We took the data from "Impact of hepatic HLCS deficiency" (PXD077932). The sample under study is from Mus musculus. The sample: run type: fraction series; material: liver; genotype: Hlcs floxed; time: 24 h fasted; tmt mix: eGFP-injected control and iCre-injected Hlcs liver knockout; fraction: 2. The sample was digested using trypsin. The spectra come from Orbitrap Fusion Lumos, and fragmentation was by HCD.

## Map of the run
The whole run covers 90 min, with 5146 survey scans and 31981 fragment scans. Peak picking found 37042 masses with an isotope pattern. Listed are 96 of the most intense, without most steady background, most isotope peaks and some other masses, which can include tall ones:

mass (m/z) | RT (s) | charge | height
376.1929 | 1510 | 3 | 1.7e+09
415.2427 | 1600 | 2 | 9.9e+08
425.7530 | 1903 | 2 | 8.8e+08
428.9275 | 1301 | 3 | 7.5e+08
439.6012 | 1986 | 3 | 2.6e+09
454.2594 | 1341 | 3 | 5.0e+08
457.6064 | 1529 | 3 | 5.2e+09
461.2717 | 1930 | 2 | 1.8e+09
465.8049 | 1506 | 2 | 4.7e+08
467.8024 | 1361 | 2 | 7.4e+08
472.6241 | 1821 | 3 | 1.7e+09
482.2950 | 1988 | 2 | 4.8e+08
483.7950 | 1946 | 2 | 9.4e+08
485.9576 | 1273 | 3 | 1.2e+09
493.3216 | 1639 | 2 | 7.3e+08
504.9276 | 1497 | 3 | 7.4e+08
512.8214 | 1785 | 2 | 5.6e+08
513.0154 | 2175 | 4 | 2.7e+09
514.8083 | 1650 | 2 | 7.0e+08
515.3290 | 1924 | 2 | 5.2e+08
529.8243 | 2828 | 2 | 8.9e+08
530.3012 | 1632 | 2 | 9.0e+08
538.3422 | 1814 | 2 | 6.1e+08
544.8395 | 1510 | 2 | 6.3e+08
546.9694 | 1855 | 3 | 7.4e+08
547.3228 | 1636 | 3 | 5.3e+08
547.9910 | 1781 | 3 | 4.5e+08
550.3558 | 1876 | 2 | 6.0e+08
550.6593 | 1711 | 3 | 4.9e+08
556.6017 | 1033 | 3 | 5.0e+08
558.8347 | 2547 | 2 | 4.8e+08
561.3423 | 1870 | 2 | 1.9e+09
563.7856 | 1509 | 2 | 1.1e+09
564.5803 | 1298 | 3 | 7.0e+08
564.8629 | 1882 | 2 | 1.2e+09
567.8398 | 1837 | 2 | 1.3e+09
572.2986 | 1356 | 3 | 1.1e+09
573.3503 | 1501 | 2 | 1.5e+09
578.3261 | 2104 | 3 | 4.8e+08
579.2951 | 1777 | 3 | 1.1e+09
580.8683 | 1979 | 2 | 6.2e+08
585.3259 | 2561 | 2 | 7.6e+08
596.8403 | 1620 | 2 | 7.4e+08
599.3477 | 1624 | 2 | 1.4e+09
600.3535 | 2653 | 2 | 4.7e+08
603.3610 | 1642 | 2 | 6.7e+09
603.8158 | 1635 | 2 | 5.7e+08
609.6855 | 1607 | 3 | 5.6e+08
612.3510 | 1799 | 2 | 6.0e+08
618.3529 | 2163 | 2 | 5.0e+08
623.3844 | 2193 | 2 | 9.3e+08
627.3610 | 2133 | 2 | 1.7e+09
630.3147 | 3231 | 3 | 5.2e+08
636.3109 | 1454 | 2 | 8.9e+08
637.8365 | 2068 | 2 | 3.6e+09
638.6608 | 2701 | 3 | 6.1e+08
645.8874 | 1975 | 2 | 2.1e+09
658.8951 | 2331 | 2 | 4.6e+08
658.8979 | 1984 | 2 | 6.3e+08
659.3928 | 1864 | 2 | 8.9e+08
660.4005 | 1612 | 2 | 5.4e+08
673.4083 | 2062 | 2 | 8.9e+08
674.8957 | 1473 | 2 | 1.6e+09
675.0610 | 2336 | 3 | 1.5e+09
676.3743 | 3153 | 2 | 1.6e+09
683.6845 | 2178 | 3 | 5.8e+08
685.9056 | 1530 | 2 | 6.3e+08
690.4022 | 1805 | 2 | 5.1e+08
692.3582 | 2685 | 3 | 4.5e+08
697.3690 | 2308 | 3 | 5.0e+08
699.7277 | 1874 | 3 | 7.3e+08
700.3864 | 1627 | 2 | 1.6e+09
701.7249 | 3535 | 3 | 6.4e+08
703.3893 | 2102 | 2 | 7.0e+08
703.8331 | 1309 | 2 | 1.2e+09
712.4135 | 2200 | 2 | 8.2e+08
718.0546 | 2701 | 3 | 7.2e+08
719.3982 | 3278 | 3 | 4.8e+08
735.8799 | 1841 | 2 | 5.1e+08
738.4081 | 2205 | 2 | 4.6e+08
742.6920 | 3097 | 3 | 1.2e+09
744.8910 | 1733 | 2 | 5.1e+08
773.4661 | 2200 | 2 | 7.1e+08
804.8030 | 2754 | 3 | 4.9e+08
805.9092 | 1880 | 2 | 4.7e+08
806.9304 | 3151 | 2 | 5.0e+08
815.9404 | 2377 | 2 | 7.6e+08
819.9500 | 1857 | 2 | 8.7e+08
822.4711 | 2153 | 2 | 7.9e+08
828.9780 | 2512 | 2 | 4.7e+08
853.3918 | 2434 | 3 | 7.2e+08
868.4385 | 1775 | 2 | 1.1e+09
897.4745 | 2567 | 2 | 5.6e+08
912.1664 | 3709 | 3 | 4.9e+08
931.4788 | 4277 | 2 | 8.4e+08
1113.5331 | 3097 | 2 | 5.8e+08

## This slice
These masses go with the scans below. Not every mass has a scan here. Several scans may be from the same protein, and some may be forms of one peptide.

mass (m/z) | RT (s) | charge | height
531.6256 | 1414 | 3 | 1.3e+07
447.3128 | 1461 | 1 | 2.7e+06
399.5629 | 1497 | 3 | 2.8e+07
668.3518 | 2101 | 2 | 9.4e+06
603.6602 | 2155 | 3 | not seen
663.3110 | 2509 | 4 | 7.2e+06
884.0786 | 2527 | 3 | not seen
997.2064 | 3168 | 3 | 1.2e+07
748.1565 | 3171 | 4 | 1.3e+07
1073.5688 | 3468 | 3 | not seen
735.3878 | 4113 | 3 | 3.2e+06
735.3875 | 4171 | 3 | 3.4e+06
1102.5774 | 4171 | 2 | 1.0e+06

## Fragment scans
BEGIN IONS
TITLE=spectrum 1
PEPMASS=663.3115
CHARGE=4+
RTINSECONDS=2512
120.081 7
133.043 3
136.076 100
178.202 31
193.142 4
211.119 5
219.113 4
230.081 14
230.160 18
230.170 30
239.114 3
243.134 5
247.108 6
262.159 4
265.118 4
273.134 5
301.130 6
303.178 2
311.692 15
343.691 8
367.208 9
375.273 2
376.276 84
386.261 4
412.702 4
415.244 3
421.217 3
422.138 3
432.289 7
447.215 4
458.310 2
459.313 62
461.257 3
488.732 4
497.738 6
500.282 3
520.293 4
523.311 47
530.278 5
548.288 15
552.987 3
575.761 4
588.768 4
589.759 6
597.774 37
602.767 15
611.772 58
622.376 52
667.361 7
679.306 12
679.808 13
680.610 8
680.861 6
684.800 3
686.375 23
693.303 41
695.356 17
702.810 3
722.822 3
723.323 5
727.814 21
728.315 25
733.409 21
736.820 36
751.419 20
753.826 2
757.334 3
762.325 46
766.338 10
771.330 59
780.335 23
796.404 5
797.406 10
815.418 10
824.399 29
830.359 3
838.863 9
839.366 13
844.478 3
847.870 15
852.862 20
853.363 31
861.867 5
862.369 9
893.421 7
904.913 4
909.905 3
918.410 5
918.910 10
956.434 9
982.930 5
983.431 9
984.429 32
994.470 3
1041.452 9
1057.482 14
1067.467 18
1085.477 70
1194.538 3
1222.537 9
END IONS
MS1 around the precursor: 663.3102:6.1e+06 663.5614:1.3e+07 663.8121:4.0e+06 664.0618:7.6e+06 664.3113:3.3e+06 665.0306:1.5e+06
Peak annotations:
- y(1) +K(+229.16), 376.28
- y(2) +M(+15.99), 523.31
- y(2)++, 262.16
- y(3) +Y, 686.38
- y(3)++, 343.69
- y(4) +E, 815.42
- b(3) +(+229.16)-GSS, 461.26
- b(4) +S, 548.29
- b(5) +F, 695.36
- b(6) +E, 824.40
- b(7) +C(+57.02), 984.43
- b(8) +T, 1085.48
- b(9) +H, 1222.54
- b(9)++, 611.77
- b(10)++ +Y, 693.30
- b(11)++ +S, 736.82
- b(12)++ +S, 780.34
- b(13)++ +Y, 861.87
- b(14)++ +L, 918.41
- b(15)++ +E, 982.93
- y(2)-CH4SO, 459.31
- y(2)-CH4SO++, 230.16
- y(3)-CH4SO, 622.38
- y(3)-CH4SO++, 311.69
- y(4)-CH4SO, 751.42
- y(4)-H2O, 797.41
- y(12)-H2O++, 904.91
- b(4)-H2O, 530.28
- b(8)-H2O, 1067.47
- b(9)-H2O++, 602.77
- b(11)-H2O++, 727.81
- b(12)-H2O++, 771.33
- b(13)-H2O++, 852.86
- a(4), 520.29
- a(5), 667.36
- a(6), 796.40
- a(7), 956.43
- a(8), 1057.48
- a(9), 1194.54
- int TH-CO, 211.12
- int TH, 239.11
- int LE, 243.13
- int HY-CO, 273.13
- int HY, 301.13
- Imm-F, 120.08
- Imm-C(cam), 133.04
- Imm-Y, 136.08
- tag ion, 230.17
- b(11)-H2O++ iso1, 728.32
- b(13)-H2O++ iso1, 853.36
- b(13)++ iso1, 862.37
- b(14)++ iso1, 918.91
- b(15)++ iso1, 983.43
What it could be:
#1 (+229.16)-GSSSFEC(+57.02)THYSSYLEYM(+15.99)K(+229.16)	99%
From: Catechol O-methyltransferase (Comt, O88587)

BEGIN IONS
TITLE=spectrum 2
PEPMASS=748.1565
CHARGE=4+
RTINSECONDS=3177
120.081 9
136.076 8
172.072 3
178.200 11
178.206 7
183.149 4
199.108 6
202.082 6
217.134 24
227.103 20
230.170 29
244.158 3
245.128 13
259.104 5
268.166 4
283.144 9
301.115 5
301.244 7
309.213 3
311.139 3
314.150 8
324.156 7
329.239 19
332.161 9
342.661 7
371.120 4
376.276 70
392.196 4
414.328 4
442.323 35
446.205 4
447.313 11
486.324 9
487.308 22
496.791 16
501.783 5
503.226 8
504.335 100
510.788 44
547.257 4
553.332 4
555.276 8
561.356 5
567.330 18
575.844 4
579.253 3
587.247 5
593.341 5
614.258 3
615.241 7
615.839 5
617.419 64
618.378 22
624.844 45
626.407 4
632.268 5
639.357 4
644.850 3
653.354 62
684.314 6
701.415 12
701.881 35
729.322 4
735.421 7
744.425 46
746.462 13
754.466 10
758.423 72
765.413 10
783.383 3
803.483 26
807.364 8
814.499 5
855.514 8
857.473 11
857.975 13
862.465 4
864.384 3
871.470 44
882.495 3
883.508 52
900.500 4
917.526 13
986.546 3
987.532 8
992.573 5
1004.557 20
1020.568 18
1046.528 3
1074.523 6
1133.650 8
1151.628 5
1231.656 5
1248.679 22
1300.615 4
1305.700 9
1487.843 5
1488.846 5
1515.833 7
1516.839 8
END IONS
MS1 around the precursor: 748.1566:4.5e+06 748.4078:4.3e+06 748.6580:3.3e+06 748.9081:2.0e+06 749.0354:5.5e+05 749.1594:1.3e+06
Peak annotations:
- y(1) +K(+229.16), 376.28
- y(2) +Q, 504.34
- y(3) +I, 617.42
- y(3)++, 309.21
- y(4) +E, 746.46
- y(5) +G, 803.48
- y(6) +N, 917.53
- y(7) +S, 1004.56
- y(8) +F, 1151.63
- b(1) +(+229.16)-V, 329.24
- b(2) +I, 442.32
- b(4) +PS, 626.41
- b(5) +Q, 754.47
- b(6) +E, 883.51
- b(7) +H, 1020.57
- b(7)++, 510.79
- b(8) +L, 1133.65
- b(8)++, 567.33
- b(9) +D, 1248.68
- b(9)++, 624.84
- b(10) +G, 1305.70
- b(10)++, 653.35
- b(11)++ +P, 701.88
- b(12) +L, 1515.83
- b(12)++, 758.42
- b(14)++ +PE, 871.47
- y(2)-H2O, 486.32
- y(2)-NH3, 487.31
- y(2)-NH3++, 244.16
- y(6)-NH3, 900.50
- y(7)-H2O, 986.55
- y(7)-NH3, 987.53
- b(7)-H2O++, 501.78
- b(9)-NH3, 1231.66
- b(9)-H2O++, 615.84
- b(14)-H2O++, 862.47
- a(1), 301.24
- a(2), 414.33
- a(6), 855.51
- a(7), 992.57
- a(12), 1487.84
- int NG, 172.07
- int PE-CO, 199.11
- int SN, 202.08
- int PF-CO, 217.13
- int PE, 227.10
- int PF, 245.13
- int SNG, 259.10
- int GPL, 268.17
- int NGE, 301.12
- int PFS-H2O, 314.15
- int PEP, 324.16
- int PFS, 332.16
- int PFSN, 446.21
- int PFSNG, 503.23
- int PSQEH, 579.25
- int PFSNGE, 632.27
- Imm-F, 120.08
- tag ion, 230.17
- a(12) iso1, 1488.85
- b(12) iso1, 1516.84
What it could be:
#1 (+229.16)-VIPSQEHLDGPLPEPFSNGEIQK(+229.16)	99%
From: Na(+)/H(+) exchange regulatory cofactor NHE-RF1 (Nherf1, P70441)

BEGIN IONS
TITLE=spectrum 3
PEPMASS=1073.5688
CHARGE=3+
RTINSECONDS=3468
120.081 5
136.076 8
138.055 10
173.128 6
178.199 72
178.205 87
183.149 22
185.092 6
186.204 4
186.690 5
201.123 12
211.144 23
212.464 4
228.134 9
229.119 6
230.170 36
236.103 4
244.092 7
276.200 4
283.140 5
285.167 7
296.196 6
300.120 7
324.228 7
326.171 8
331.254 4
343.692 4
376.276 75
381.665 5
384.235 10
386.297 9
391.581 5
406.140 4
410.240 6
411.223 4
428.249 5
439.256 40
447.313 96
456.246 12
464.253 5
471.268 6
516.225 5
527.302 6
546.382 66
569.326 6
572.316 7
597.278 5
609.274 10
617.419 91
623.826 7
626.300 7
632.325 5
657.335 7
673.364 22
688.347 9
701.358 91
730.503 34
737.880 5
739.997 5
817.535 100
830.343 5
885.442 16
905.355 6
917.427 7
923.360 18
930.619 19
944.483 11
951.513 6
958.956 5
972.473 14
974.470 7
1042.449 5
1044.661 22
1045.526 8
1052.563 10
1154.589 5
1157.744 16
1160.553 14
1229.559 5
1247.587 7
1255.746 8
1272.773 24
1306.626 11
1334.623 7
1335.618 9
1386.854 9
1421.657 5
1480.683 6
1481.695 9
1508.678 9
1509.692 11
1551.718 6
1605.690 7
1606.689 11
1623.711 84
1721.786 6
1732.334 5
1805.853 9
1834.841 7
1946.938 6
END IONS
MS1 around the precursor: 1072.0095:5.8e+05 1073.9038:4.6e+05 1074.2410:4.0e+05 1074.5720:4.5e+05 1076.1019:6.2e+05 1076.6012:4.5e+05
Peak annotations:
- y(1) +K(+229.16), 376.28
- y(2) +A, 447.31
- y(3) +V, 546.38
- y(4) +A, 617.42
- y(5) +L, 730.50
- y(6) +S, 817.54
- y(7) +I, 930.62
- y(8) +N, 1044.66
- y(9) +L, 1157.74
- y(10) +D, 1272.77
- b(2) +RQ, 285.17
- b(3) +V, 384.24
- b(4) +S, 471.27
- b(5) +T, 572.32
- b(6) +E, 701.36
- b(8) +PS, 885.44
- b(9) +S, 972.47
- b(11) +TS, 1160.55
- b(12) +S, 1247.59
- b(13) +S, 1334.62
- b(14) +S, 1421.66
- b(15) +S, 1508.68
- b(16) +D, 1623.71
- b(18)++ +PI, 917.43
- b(19) +L, 1946.94
- y(10)-NH3, 1255.75
- b(16)-H2O, 1605.69
- b(16)-NH3, 1606.69
- a(6), 673.36
- a(9), 944.48
- a(13), 1306.63
- a(15), 1480.68
- int IS-CO, 173.13
- int PI-CO, 183.15
- int PS, 185.09
- int IS, 201.12
- int PI, 211.14
- int QV, 228.13
- int LD, 229.12
- int SDP, 300.12
- int PIL, 324.23
- int DPI, 326.17
- int LNIS, 428.25
- int DPIL, 439.26
- int LDLN, 456.25
- tag ion, 230.17
- b(13) iso1, 1335.62
- a(15) iso1, 1481.70
- b(15) iso1, 1509.69
What it could be:
#1 RQVSTEPSSTSSSSSDPILDLNISLAVAK(+229.16)	99%
From: Na(+)/H(+) exchange regulatory cofactor NHE-RF1 (Nherf1, P70441)

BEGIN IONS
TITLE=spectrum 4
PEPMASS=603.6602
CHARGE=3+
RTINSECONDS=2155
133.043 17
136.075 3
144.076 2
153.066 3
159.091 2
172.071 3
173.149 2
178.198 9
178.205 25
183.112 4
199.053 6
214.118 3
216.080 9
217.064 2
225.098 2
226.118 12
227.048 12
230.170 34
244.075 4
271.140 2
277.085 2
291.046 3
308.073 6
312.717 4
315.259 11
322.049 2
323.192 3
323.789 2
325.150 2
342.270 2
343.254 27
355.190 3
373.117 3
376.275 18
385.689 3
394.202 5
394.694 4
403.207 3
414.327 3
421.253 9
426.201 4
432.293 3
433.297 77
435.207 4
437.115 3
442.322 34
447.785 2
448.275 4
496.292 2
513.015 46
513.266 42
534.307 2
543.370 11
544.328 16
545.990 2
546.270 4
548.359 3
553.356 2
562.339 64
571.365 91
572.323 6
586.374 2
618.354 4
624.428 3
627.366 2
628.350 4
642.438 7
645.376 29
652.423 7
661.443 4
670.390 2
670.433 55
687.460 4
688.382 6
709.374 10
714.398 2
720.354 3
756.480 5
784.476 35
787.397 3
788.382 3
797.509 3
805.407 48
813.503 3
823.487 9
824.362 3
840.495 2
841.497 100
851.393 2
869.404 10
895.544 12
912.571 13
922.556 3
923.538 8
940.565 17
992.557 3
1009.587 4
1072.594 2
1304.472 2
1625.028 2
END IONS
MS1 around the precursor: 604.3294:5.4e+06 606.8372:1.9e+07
Peak annotations:
- y(1) +K(+229.16), 376.28
- y(2) +G, 433.30
- y(3) +E, 562.34
- y(4) +M(+15.99), 709.37
- y(4)++, 355.19
- y(5) +C(+57.02), 869.40
- y(5)++, 435.21
- b(1) +(+229.16)-I, 343.25
- b(2) +V, 442.32
- b(3) +E, 571.37
- b(4) +V, 670.43
- b(5) +N, 784.48
- b(6) +G, 841.50
- b(7) +V, 940.57
- y(3)-H2O, 544.33
- y(4)-CH4SO, 645.38
- y(4)-CH4SO++, 323.19
- y(5)-CH4SO, 805.41
- y(5)-H2O, 851.39
- y(5)-CH4SO++, 403.21
- y(5)-H2O++, 426.20
- b(3)-H2O, 553.36
- b(4)-H2O, 652.42
- b(6)-H2O, 823.49
- b(7)-H2O, 922.56
- b(7)-NH3, 923.54
- a(1), 315.26
- a(2), 414.33
- a(3), 543.37
- a(4), 642.44
- a(5), 756.48
- a(6), 813.50
- a(7), 912.57
- int NG-CO, 144.08
- int NG, 172.07
- int VN, 214.12
- int VNG, 271.14
- int M(+15.99)E, 277.09
- int C(+57.02)M(+15.99), 308.07
- int C(+57.02)M(+15.99)E, 437.12
- Imm-C(cam), 133.04
- tag ion, 230.17
What it could be:
#1 (+229.16)-IVEVNGVC(+57.02)M(+15.99)EGK(+229.16)	99%
From: Na(+)/H(+) exchange regulatory cofactor NHE-RF1 (Nherf1, P70441)

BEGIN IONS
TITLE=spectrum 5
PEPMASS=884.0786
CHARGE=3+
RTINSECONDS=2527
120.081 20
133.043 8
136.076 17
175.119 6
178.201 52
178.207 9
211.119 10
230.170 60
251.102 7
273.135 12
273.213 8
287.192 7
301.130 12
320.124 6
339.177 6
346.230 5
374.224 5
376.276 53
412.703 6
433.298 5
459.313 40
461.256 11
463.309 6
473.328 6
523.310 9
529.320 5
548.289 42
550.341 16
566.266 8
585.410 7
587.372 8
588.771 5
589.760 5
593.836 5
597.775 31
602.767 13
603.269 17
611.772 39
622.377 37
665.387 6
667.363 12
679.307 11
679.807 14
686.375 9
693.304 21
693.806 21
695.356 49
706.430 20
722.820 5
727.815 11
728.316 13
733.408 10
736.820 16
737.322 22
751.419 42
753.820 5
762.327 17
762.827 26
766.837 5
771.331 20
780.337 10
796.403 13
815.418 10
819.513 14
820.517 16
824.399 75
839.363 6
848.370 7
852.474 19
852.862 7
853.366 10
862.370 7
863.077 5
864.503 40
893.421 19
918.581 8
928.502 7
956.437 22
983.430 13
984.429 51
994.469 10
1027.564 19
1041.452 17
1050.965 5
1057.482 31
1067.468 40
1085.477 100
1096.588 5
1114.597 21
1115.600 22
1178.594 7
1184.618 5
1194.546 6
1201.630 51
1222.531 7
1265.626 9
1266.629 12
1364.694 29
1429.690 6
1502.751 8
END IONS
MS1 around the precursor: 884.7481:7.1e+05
Same neutral mass as scan 1, in a different charge state and at about the same time. Recurring here: that scan's b(9)++, b(10)++, b(11)++, b(12)++, y(1), y(2), y(3) and y(4).
Peak annotations:
- y(1) +K(+229.16), 376.28
- y(2) +M(+15.99), 523.31
- y(3) +Y, 686.38
- y(4) +E, 815.42
- y(5) +L, 928.50
- y(7) +SY, 1178.59
- y(8) +S, 1265.63
- b(1) +(+229.16)-G, 287.19
- b(2) +S, 374.22
- b(3) +S, 461.26
- b(4) +S, 548.29
- b(5) +F, 695.36
- b(6) +E, 824.40
- b(7) +C(+57.02), 984.43
- b(8) +T, 1085.48
- b(9) +H, 1222.53
- b(9)++, 611.77
- b(10)++ +Y, 693.30
- b(11)++ +S, 736.82
- b(12)++ +S, 780.34
- y(2)-CH4SO, 459.31
- y(3)-CH4SO, 622.38
- y(4)-CH4SO, 751.42
- y(5)-CH4SO, 864.50
- y(6)-CH4SO, 1027.56
- y(7)-CH4SO, 1114.60
- y(8)-CH4SO, 1201.63
- y(9)-CH4SO, 1364.69
- b(8)-H2O, 1067.47
- b(9)-H2O++, 602.77
- b(11)-H2O++, 727.82
- b(12)-H2O++, 771.33
- b(13)-H2O++, 852.86
- a(2), 346.23
- a(5), 667.36
- a(6), 796.40
- a(7), 956.44
- a(8), 1057.48
- a(9), 1194.55
- Imm-F, 120.08
- Imm-C(cam), 133.04
- Imm-Y, 136.08
- tag ion, 230.17
- b(9)-H2O++ iso1, 603.27
- b(10)++ iso1, 693.81
- b(11)-H2O++ iso1, 728.32
- b(11)++ iso1, 737.32
- b(13)-H2O++ iso1, 853.37
- y(7)-CH4SO iso1, 1115.60
- y(8) iso1, 1266.63
What it could be:
#1 (+229.16)-GSSSFEC(+57.02)THYSSYLEYM(+15.99)K(+229.16)	99%
From: Catechol O-methyltransferase (Comt, O88587)

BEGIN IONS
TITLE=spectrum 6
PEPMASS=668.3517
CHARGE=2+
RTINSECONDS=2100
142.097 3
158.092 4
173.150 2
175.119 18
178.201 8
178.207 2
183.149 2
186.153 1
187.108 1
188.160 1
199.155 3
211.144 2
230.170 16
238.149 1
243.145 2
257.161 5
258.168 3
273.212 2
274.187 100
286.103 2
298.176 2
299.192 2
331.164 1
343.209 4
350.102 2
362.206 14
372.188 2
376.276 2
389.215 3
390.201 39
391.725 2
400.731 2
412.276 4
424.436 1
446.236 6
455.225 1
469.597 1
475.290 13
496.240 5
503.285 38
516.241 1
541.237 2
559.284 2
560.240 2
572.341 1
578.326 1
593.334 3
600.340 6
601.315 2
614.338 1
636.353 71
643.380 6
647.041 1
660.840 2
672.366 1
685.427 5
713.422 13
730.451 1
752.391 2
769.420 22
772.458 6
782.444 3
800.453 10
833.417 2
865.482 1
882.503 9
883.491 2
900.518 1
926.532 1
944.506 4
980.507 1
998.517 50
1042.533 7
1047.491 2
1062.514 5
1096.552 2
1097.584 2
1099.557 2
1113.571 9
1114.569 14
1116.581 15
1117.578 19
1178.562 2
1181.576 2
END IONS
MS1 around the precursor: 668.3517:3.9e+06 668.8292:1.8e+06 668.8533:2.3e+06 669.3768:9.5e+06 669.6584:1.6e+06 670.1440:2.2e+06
Peak annotations:
- y(1) +R, 175.12
- y(2) +V, 274.19
- y(3) +D, 389.22
- y(7), 833.42
- b(1) +(+229.16)-C(+57.02), 390.20
- b(2) +L, 503.29
- b(3) +P, 600.34
- b(4) +L, 713.42
- b(5) +S, 800.45
- b(7) +M(+15.99)D, 1062.51
- y(1)-NH3, 158.09
- y(2)-NH3, 257.16
- y(3)-NH3, 372.19
- y(5)-CH4SO, 559.28
- y(6)-CH4SO, 672.37
- y(7)-CH4SO, 769.42
- y(8)-CH4SO, 882.50
- b(5)-H2O, 782.44
- b(6)-CH4SO, 883.49
- b(7)-CH4SO, 998.52
- b(8)-CH4SO, 1097.58
- a(1), 362.21
- a(2), 475.29
- a(3), 572.34
- a(4), 685.43
- a(5), 772.46
- precursor-CH4SO++, 636.35
- int LP-CO, 183.15
- int LP, 211.14
- int PLS, 298.18
- int SM(+15.99)D, 350.10
- int PLSM(+15.99)D, 560.24
- tag ion, 230.17
What it could be:
#1 (+229.16)-C(+57.02)LPLSM(+15.99)DVR	99%
From: Peroxisomal 2,4-dienoyl-CoA reductase [(3E)-enoyl-CoA-producing] (Decr2, Q9WV68)

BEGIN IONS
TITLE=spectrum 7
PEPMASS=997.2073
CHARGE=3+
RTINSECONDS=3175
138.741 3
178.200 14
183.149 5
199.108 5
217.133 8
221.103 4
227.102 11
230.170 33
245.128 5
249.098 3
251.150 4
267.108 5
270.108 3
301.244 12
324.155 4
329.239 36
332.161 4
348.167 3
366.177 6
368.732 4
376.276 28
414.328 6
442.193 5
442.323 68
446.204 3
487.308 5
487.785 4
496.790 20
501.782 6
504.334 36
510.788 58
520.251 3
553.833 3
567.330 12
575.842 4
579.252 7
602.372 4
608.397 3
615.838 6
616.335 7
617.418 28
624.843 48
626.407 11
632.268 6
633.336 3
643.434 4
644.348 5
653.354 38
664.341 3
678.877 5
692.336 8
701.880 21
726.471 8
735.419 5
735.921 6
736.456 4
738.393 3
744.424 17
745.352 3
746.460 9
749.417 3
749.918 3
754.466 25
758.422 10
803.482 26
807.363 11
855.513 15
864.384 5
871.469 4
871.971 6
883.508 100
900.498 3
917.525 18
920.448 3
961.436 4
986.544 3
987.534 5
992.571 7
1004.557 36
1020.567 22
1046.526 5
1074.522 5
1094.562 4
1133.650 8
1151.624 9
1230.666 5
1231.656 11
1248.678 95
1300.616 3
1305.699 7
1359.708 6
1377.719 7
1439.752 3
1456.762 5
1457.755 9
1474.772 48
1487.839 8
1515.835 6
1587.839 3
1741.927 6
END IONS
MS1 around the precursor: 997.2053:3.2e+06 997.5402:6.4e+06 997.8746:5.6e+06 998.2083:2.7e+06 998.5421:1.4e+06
Same neutral mass as scan 2, in a different charge state and at about the same time. Shared peaks include scan 2's y(1), y(2), y(3), y(4), y(5), y(6), y(7) and y(8).
Peak annotations:
- y(1) +K(+229.16), 376.28
- y(2) +Q, 504.33
- y(3) +I, 617.42
- y(4) +E, 746.46
- y(5) +G, 803.48
- y(6) +N, 917.53
- y(7) +S, 1004.56
- y(8) +F, 1151.62
- y(10) +EP, 1377.72
- y(11) +P, 1474.77
- b(1) +(+229.16)-V, 329.24
- b(2) +I, 442.32
- b(4) +PS, 626.41
- b(5) +Q, 754.47
- b(6) +E, 883.51
- b(7) +H, 1020.57
- b(7)++, 510.79
- b(8) +L, 1133.65
- b(8)++, 567.33
- b(9) +D, 1248.68
- b(9)++, 624.84
- b(10) +G, 1305.70
- b(10)++, 653.35
- b(11)++ +P, 701.88
- b(12) +L, 1515.84
- b(12)++, 758.42
- b(14) +PE, 1741.93
- b(14)++, 871.47
- y(2)-NH3, 487.31
- y(6)-NH3, 900.50
- y(7)-H2O, 986.54
- y(7)-NH3, 987.53
- y(10)-H2O, 1359.71
- y(11)-H2O, 1456.76
- y(11)-NH3, 1457.76
- b(4)-H2O, 608.40
- b(5)-H2O, 736.46
- b(7)-H2O++, 501.78
- b(9)-H2O, 1230.67
- b(9)-NH3, 1231.66
- b(9)-H2O++, 615.84
- b(9)-NH3++, 616.34
- b(10)-H2O++, 644.35
- b(12)-H2O++, 749.42
- a(1), 301.24
- a(2), 414.33
- a(5), 726.47
- a(6), 855.51
- a(7), 992.57
- a(12), 1487.84
- int PE-CO, 199.11
- int PF-CO, 217.13
- int PE, 227.10
- int PF, 245.13
- int EH-H2O, 249.10
- int HL, 251.15
- int EH, 267.11
- int DGP, 270.11
- int PEP, 324.16
- int PFS, 332.16
- int HLD, 366.18
- int PSQE, 442.19
- int PFSN, 446.20
- int PSQEH, 579.25
- int PFSNGE, 632.27
- int PSQEHL, 692.34
- tag ion, 230.17
- b(12)-H2O++ iso1, 749.92
- b(14)++ iso1, 871.97
What it could be:
#1 (+229.16)-VIPSQEHLDGPLPEPFSNGEIQK(+229.16)	99%
From: Na(+)/H(+) exchange regulatory cofactor NHE-RF1 (Nherf1, P70441)

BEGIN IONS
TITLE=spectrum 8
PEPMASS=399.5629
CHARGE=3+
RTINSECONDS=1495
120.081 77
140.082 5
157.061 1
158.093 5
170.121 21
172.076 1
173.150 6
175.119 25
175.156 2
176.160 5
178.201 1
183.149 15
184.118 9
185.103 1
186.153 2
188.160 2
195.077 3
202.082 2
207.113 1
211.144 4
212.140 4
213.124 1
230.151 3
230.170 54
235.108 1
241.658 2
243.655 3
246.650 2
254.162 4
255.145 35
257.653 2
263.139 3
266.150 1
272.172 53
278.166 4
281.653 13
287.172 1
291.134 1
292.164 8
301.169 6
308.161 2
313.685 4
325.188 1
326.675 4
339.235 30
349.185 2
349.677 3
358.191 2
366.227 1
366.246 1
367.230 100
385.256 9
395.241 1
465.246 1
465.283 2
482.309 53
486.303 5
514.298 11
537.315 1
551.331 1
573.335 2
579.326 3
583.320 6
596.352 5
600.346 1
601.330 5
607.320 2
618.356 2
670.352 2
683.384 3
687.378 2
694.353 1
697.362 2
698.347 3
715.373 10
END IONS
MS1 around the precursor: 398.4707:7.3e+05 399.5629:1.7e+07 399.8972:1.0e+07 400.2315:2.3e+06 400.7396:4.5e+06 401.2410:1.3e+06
Peak annotations:
- y(1) +R, 175.12
- y(2) +P, 272.17
- y(3) +I, 385.26
- y(4) +P, 482.31
- y(4)++, 241.66
- y(5) +N, 596.35
- y(6) +S, 683.38
- b(1) +(+229.16)-H, 367.23
- b(1)++, 184.12
- b(2) +F, 514.30
- b(2)++, 257.65
- b(3) +S, 601.33
- b(3)++, 301.17
- b(4) +N, 715.37
- b(4)++, 358.19
- y(1)-NH3, 158.09
- y(2)-H2O, 254.16
- y(2)-NH3, 255.15
- y(4)-NH3, 465.28
- y(5)-NH3, 579.33
- b(3)-H2O, 583.32
- b(3)-H2O++, 292.16
- b(4)-H2O, 697.36
- b(4)-NH3, 698.35
- b(4)-H2O++, 349.19
- b(4)-NH3++, 349.68
- a(1), 339.24
- a(2), 486.30
- a(3), 573.34
- a(4), 687.38
- int PI-CO, 183.15
- int SN, 202.08
- int FS-CO, 207.11
- int PI, 211.14
- int FS, 235.11
- int NPI, 325.19
- Imm-F, 120.08
- tag ion, 230.17
What it could be:
#1 (+229.16)-HFSNPIPR	99%
From: Peroxisomal 2,4-dienoyl-CoA reductase [(3E)-enoyl-CoA-producing] (Decr2, Q9WV68)

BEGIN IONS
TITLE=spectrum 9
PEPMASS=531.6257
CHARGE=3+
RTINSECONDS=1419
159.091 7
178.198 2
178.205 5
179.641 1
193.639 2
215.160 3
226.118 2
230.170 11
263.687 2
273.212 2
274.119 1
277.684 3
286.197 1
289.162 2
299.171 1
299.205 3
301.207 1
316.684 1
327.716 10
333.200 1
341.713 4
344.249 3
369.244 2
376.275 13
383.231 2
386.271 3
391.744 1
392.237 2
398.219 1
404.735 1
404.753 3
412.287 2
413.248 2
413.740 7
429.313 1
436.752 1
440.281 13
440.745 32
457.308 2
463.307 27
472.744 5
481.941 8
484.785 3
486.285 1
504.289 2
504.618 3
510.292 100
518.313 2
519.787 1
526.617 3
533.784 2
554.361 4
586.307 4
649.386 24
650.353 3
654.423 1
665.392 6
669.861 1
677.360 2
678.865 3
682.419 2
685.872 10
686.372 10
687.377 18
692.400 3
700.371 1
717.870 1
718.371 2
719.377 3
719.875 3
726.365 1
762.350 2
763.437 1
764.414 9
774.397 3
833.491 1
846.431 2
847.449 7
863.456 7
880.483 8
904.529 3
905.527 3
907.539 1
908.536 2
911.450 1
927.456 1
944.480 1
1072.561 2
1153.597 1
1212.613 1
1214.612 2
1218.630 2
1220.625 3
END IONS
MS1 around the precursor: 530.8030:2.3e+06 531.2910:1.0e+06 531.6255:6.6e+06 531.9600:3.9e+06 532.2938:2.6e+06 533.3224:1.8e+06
Peak annotations:
- y(1) +K(+229.16), 376.28
- y(2) +S, 463.31
- y(3) +W, 649.39
- y(4) +D, 764.41
- y(5) +M(+15.99), 911.45
- b(1) +(+229.16)-R, 386.27
- b(1)++, 193.64
- b(2) +A, 457.31
- b(3) +P, 554.36
- b(3)++, 277.68
- b(4) +Q, 682.42
- b(4)++, 341.71
- b(6) +M(+15.99)D, 944.48
- b(6)++, 472.74
- y(3)-NH3++, 316.68
- y(5)-CH4SO, 847.45
- y(7)-CH4SO, 1072.56
- b(2)-NH3, 440.28
- b(4)-NH3, 665.39
- b(4)-NH3++, 333.20
- b(6)-CH4SO, 880.48
- b(6)-NH3, 927.46
- b(8)-CH4SO, 1153.60
- a(2), 429.31
- a(4), 654.42
- precursor-CH4SO+++, 510.29
- Imm-W, 159.09
- tag ion, 230.17
What it could be:
#1 (+229.16)-RAPQM(+15.99)DWSK(+229.16)	99%
From: Na(+)/H(+) exchange regulatory cofactor NHE-RF1 (Nherf1, P70441)

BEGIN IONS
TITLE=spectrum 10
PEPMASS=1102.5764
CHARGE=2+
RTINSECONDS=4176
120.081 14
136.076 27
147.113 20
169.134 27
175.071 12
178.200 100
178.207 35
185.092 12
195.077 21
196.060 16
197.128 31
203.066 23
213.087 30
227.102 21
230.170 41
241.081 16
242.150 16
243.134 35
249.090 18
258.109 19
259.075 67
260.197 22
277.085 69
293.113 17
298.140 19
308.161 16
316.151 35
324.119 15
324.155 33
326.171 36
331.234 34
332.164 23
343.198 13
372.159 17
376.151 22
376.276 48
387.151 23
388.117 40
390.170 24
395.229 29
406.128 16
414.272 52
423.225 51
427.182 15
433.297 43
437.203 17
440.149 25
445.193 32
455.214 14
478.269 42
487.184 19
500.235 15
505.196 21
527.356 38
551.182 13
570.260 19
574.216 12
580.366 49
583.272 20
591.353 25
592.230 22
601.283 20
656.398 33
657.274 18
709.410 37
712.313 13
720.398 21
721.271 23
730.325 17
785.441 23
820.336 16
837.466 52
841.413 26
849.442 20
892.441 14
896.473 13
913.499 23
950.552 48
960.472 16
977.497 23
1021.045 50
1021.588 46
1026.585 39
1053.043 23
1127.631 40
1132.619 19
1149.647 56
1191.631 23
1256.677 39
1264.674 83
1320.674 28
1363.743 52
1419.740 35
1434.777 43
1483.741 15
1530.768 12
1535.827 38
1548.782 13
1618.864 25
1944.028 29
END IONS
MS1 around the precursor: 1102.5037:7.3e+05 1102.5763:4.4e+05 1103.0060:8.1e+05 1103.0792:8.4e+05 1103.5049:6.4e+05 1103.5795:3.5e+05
Peak annotations:
- y(1) +K(+229.16), 376.28
- y(2) +G, 433.30
- y(3) +F, 580.37
- y(4) +E, 709.41
- y(5) +Q, 837.47
- y(6) +L, 950.55
- y(7) +A, 1021.59
- y(8) +Q, 1149.65
- y(9) +D, 1264.67
- y(10) +V, 1363.74
- y(11) +A, 1434.78
- y(12) +T, 1535.83
- y(17)++, 1053.04
- b(2) +VP, 197.13
- b(4) +PE, 423.23
- b(8), 841.41
- y(8)-NH3, 1132.62
- y(13)-CH4SO, 1618.86
- y(16)-CH4SO, 1944.03
- y(17)-CH4SO++, 1021.05
- a(2), 169.13
- a(4), 395.23
- int PEV-H2O, 308.16
- int PPE, 324.16
- int PEV, 326.17
- int EVM(+15.99), 376.15
- int PPEVM(+15.99), 570.26
- Imm-F, 120.08
- tag ion, 230.17
What it could be:
#1 VPPEVM(+15.99)TAVDQALQEFGK(+229.16)	98%
From: Peroxisomal 2,4-dienoyl-CoA reductase [(3E)-enoyl-CoA-producing] (Decr2, Q9WV68)

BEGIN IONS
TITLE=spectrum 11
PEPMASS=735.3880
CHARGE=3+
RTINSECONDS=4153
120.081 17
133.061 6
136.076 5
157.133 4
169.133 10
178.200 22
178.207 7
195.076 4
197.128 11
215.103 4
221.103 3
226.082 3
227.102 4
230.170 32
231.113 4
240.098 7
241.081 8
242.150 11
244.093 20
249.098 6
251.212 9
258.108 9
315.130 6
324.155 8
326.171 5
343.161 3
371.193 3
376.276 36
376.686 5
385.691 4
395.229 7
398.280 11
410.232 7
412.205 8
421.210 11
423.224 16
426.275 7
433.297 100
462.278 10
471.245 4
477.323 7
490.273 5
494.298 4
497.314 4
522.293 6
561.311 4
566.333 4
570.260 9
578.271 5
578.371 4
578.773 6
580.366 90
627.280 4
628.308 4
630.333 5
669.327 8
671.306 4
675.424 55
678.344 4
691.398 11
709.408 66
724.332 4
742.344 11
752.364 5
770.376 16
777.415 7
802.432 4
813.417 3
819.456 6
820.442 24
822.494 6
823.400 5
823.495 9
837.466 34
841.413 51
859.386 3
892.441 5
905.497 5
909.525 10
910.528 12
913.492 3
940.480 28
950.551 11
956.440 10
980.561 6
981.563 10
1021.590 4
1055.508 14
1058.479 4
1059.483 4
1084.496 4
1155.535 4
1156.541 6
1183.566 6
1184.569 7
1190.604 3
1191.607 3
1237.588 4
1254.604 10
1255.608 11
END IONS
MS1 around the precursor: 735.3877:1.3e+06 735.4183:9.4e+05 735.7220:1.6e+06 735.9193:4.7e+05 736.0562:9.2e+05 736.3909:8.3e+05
The same neutral mass as scan 10, in a different charge state and at about the same time. Recurring here: that scan's b(8), y(1), y(2), y(3), y(4), y(5), y(6) and y(7).
Peak annotations:
- y(1) +K(+229.16), 376.28
- y(2) +G, 433.30
- y(3) +F, 580.37
- y(4) +E, 709.41
- y(5) +Q, 837.47
- y(6) +L, 950.55
- y(7) +A, 1021.59
- b(2) +VP, 197.13
- b(4) +PE, 423.22
- b(5) +V, 522.29
- b(6) +M(+15.99), 669.33
- b(7) +T, 770.38
- b(8) +A, 841.41
- b(9) +V, 940.48
- b(10) +D, 1055.51
- b(11) +Q, 1183.57
- b(12) +A, 1254.60
- y(4)-H2O, 691.40
- y(5)-H2O, 819.46
- y(5)-NH3, 820.44
- y(5)-H2O++, 410.23
- b(7)-H2O, 752.36
- b(8)-CH4SO, 777.42
- b(8)-H2O, 823.40
- b(12)-CH4SO, 1190.60
- b(12)-NH3, 1237.59
- a(2), 169.13
- a(4), 395.23
- a(5), 494.30
- a(8), 813.42
- int VD, 215.10
- int PE, 227.10
- int QE-H2O, 240.10
- int LQ, 242.15
- int DQ, 244.09
- int QE, 258.11
- int DQA, 315.13
- int PPE, 324.16
- int PEV, 326.17
- int VDQ, 343.16
- int LQE, 371.19
- int PPEVM(+15.99), 570.26
- int PPEVM(+15.99)T, 671.31
- Imm-F, 120.08
- tag ion, 230.17
- b(11) iso1, 1184.57
- b(12)-CH4SO iso1, 1191.61
- b(12) iso1, 1255.61
What it could be:
#1 VPPEVM(+15.99)TAVDQALQEFGK(+229.16)	98%
From: Peroxisomal 2,4-dienoyl-CoA reductase [(3E)-enoyl-CoA-producing] (Decr2, Q9WV68)

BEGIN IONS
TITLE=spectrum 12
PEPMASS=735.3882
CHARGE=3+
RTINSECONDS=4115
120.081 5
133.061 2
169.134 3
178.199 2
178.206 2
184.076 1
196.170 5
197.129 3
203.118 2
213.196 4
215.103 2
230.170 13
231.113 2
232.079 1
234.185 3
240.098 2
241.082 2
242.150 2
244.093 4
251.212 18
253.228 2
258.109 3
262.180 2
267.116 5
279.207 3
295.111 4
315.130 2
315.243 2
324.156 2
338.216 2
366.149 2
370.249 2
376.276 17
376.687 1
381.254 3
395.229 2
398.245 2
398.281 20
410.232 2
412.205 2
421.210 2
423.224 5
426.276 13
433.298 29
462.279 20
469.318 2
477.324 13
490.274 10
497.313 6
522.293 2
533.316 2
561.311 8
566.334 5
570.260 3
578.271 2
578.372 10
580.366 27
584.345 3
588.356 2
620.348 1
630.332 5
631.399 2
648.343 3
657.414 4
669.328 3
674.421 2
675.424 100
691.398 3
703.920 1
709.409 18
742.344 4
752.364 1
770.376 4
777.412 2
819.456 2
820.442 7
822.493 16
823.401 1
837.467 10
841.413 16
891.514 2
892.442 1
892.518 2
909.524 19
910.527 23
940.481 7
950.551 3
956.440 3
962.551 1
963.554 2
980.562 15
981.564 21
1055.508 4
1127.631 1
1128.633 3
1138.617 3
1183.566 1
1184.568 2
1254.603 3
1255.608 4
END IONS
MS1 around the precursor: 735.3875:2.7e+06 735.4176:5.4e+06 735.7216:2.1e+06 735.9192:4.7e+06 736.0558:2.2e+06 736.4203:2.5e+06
The same precursor as scan 11. The peaks in common include scan 11's b(11), b(12), y(1), y(2), y(3), y(4), y(5) and y(6).
Peak annotations:
- y(1) +K(+229.16), 376.28
- y(2) +G, 433.30
- y(3) +F, 580.37
- y(4) +E, 709.41
- y(5) +Q, 837.47
- y(6) +L, 950.55
- b(2) +VP, 197.13
- b(4) +PE, 423.22
- b(5) +V, 522.29
- b(6) +M(+15.99), 669.33
- b(7) +T, 770.38
- b(8) +A, 841.41
- b(9) +V, 940.48
- b(10) +D, 1055.51
- b(11) +Q, 1183.57
- b(12) +A, 1254.60
- y(4)-H2O, 691.40
- y(5)-H2O, 819.46
- y(5)-NH3, 820.44
- y(5)-H2O++, 410.23
- b(7)-H2O, 752.36
- b(8)-CH4SO, 777.41
- b(8)-H2O, 823.40
- a(2), 169.13
- a(4), 395.23
- int DQA, 315.13
- int PPE, 324.16
- int PPEVM(+15.99), 570.26
- Imm-F, 120.08
- tag ion, 230.17
- b(12) iso1, 1255.61
What it could be:
#1 VPPEVM(+15.99)TAVDQALQEFGK(+229.16)	99%
From: Peroxisomal 2,4-dienoyl-CoA reductase [(3E)-enoyl-CoA-producing] (Decr2, Q9WV68)

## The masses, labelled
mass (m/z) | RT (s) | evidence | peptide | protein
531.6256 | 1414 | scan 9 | (+229.16)-RAPQM(+15.99)DWSK(+229.16) | Nherf1
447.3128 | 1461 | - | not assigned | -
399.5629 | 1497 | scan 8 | (+229.16)-HFSNPIPR | Decr2
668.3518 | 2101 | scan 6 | (+229.16)-C(+57.02)LPLSM(+15.99)DVR | Decr2
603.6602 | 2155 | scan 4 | (+229.16)-IVEVNGVC(+57.02)M(+15.99)EGK(+229.16) | Nherf1
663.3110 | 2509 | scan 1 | (+229.16)-GSSSFEC(+57.02)THYSSYLEYM(+15.99)K(+229.16) | Comt
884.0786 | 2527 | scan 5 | (+229.16)-GSSSFEC(+57.02)THYSSYLEYM(+15.99)K(+229.16) | Comt
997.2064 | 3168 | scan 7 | (+229.16)-VIPSQEHLDGPLPEPFSNGEIQK(+229.16) | Nherf1
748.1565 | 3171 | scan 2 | (+229.16)-VIPSQEHLDGPLPEPFSNGEIQK(+229.16) | Nherf1
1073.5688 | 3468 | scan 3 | RQVSTEPSSTSSSSSDPILDLNISLAVAK(+229.16) | Nherf1
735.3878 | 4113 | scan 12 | VPPEVM(+15.99)TAVDQALQEFGK(+229.16) | Decr2
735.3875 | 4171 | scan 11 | VPPEVM(+15.99)TAVDQALQEFGK(+229.16) | Decr2
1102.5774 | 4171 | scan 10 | VPPEVM(+15.99)TAVDQALQEFGK(+229.16) | Decr2

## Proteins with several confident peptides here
- Scans 2, 3, 4, 7 and 9: 4 peptides of Na(+)/H(+) exchange regulatory cofactor NHE-RF1 (Nherf1, P70441). These scans cover residues 194-205, 239-261, 300-328 and 339-347 of its 355 residues.
- Scans 6, 8, 10, 11 and 12: 3 peptides of Peroxisomal 2,4-dienoyl-CoA reductase [(3E)-enoyl-CoA-producing] (Decr2, Q9WV68). These scans cover residues 80-106 and 231-238 of its 292 residues.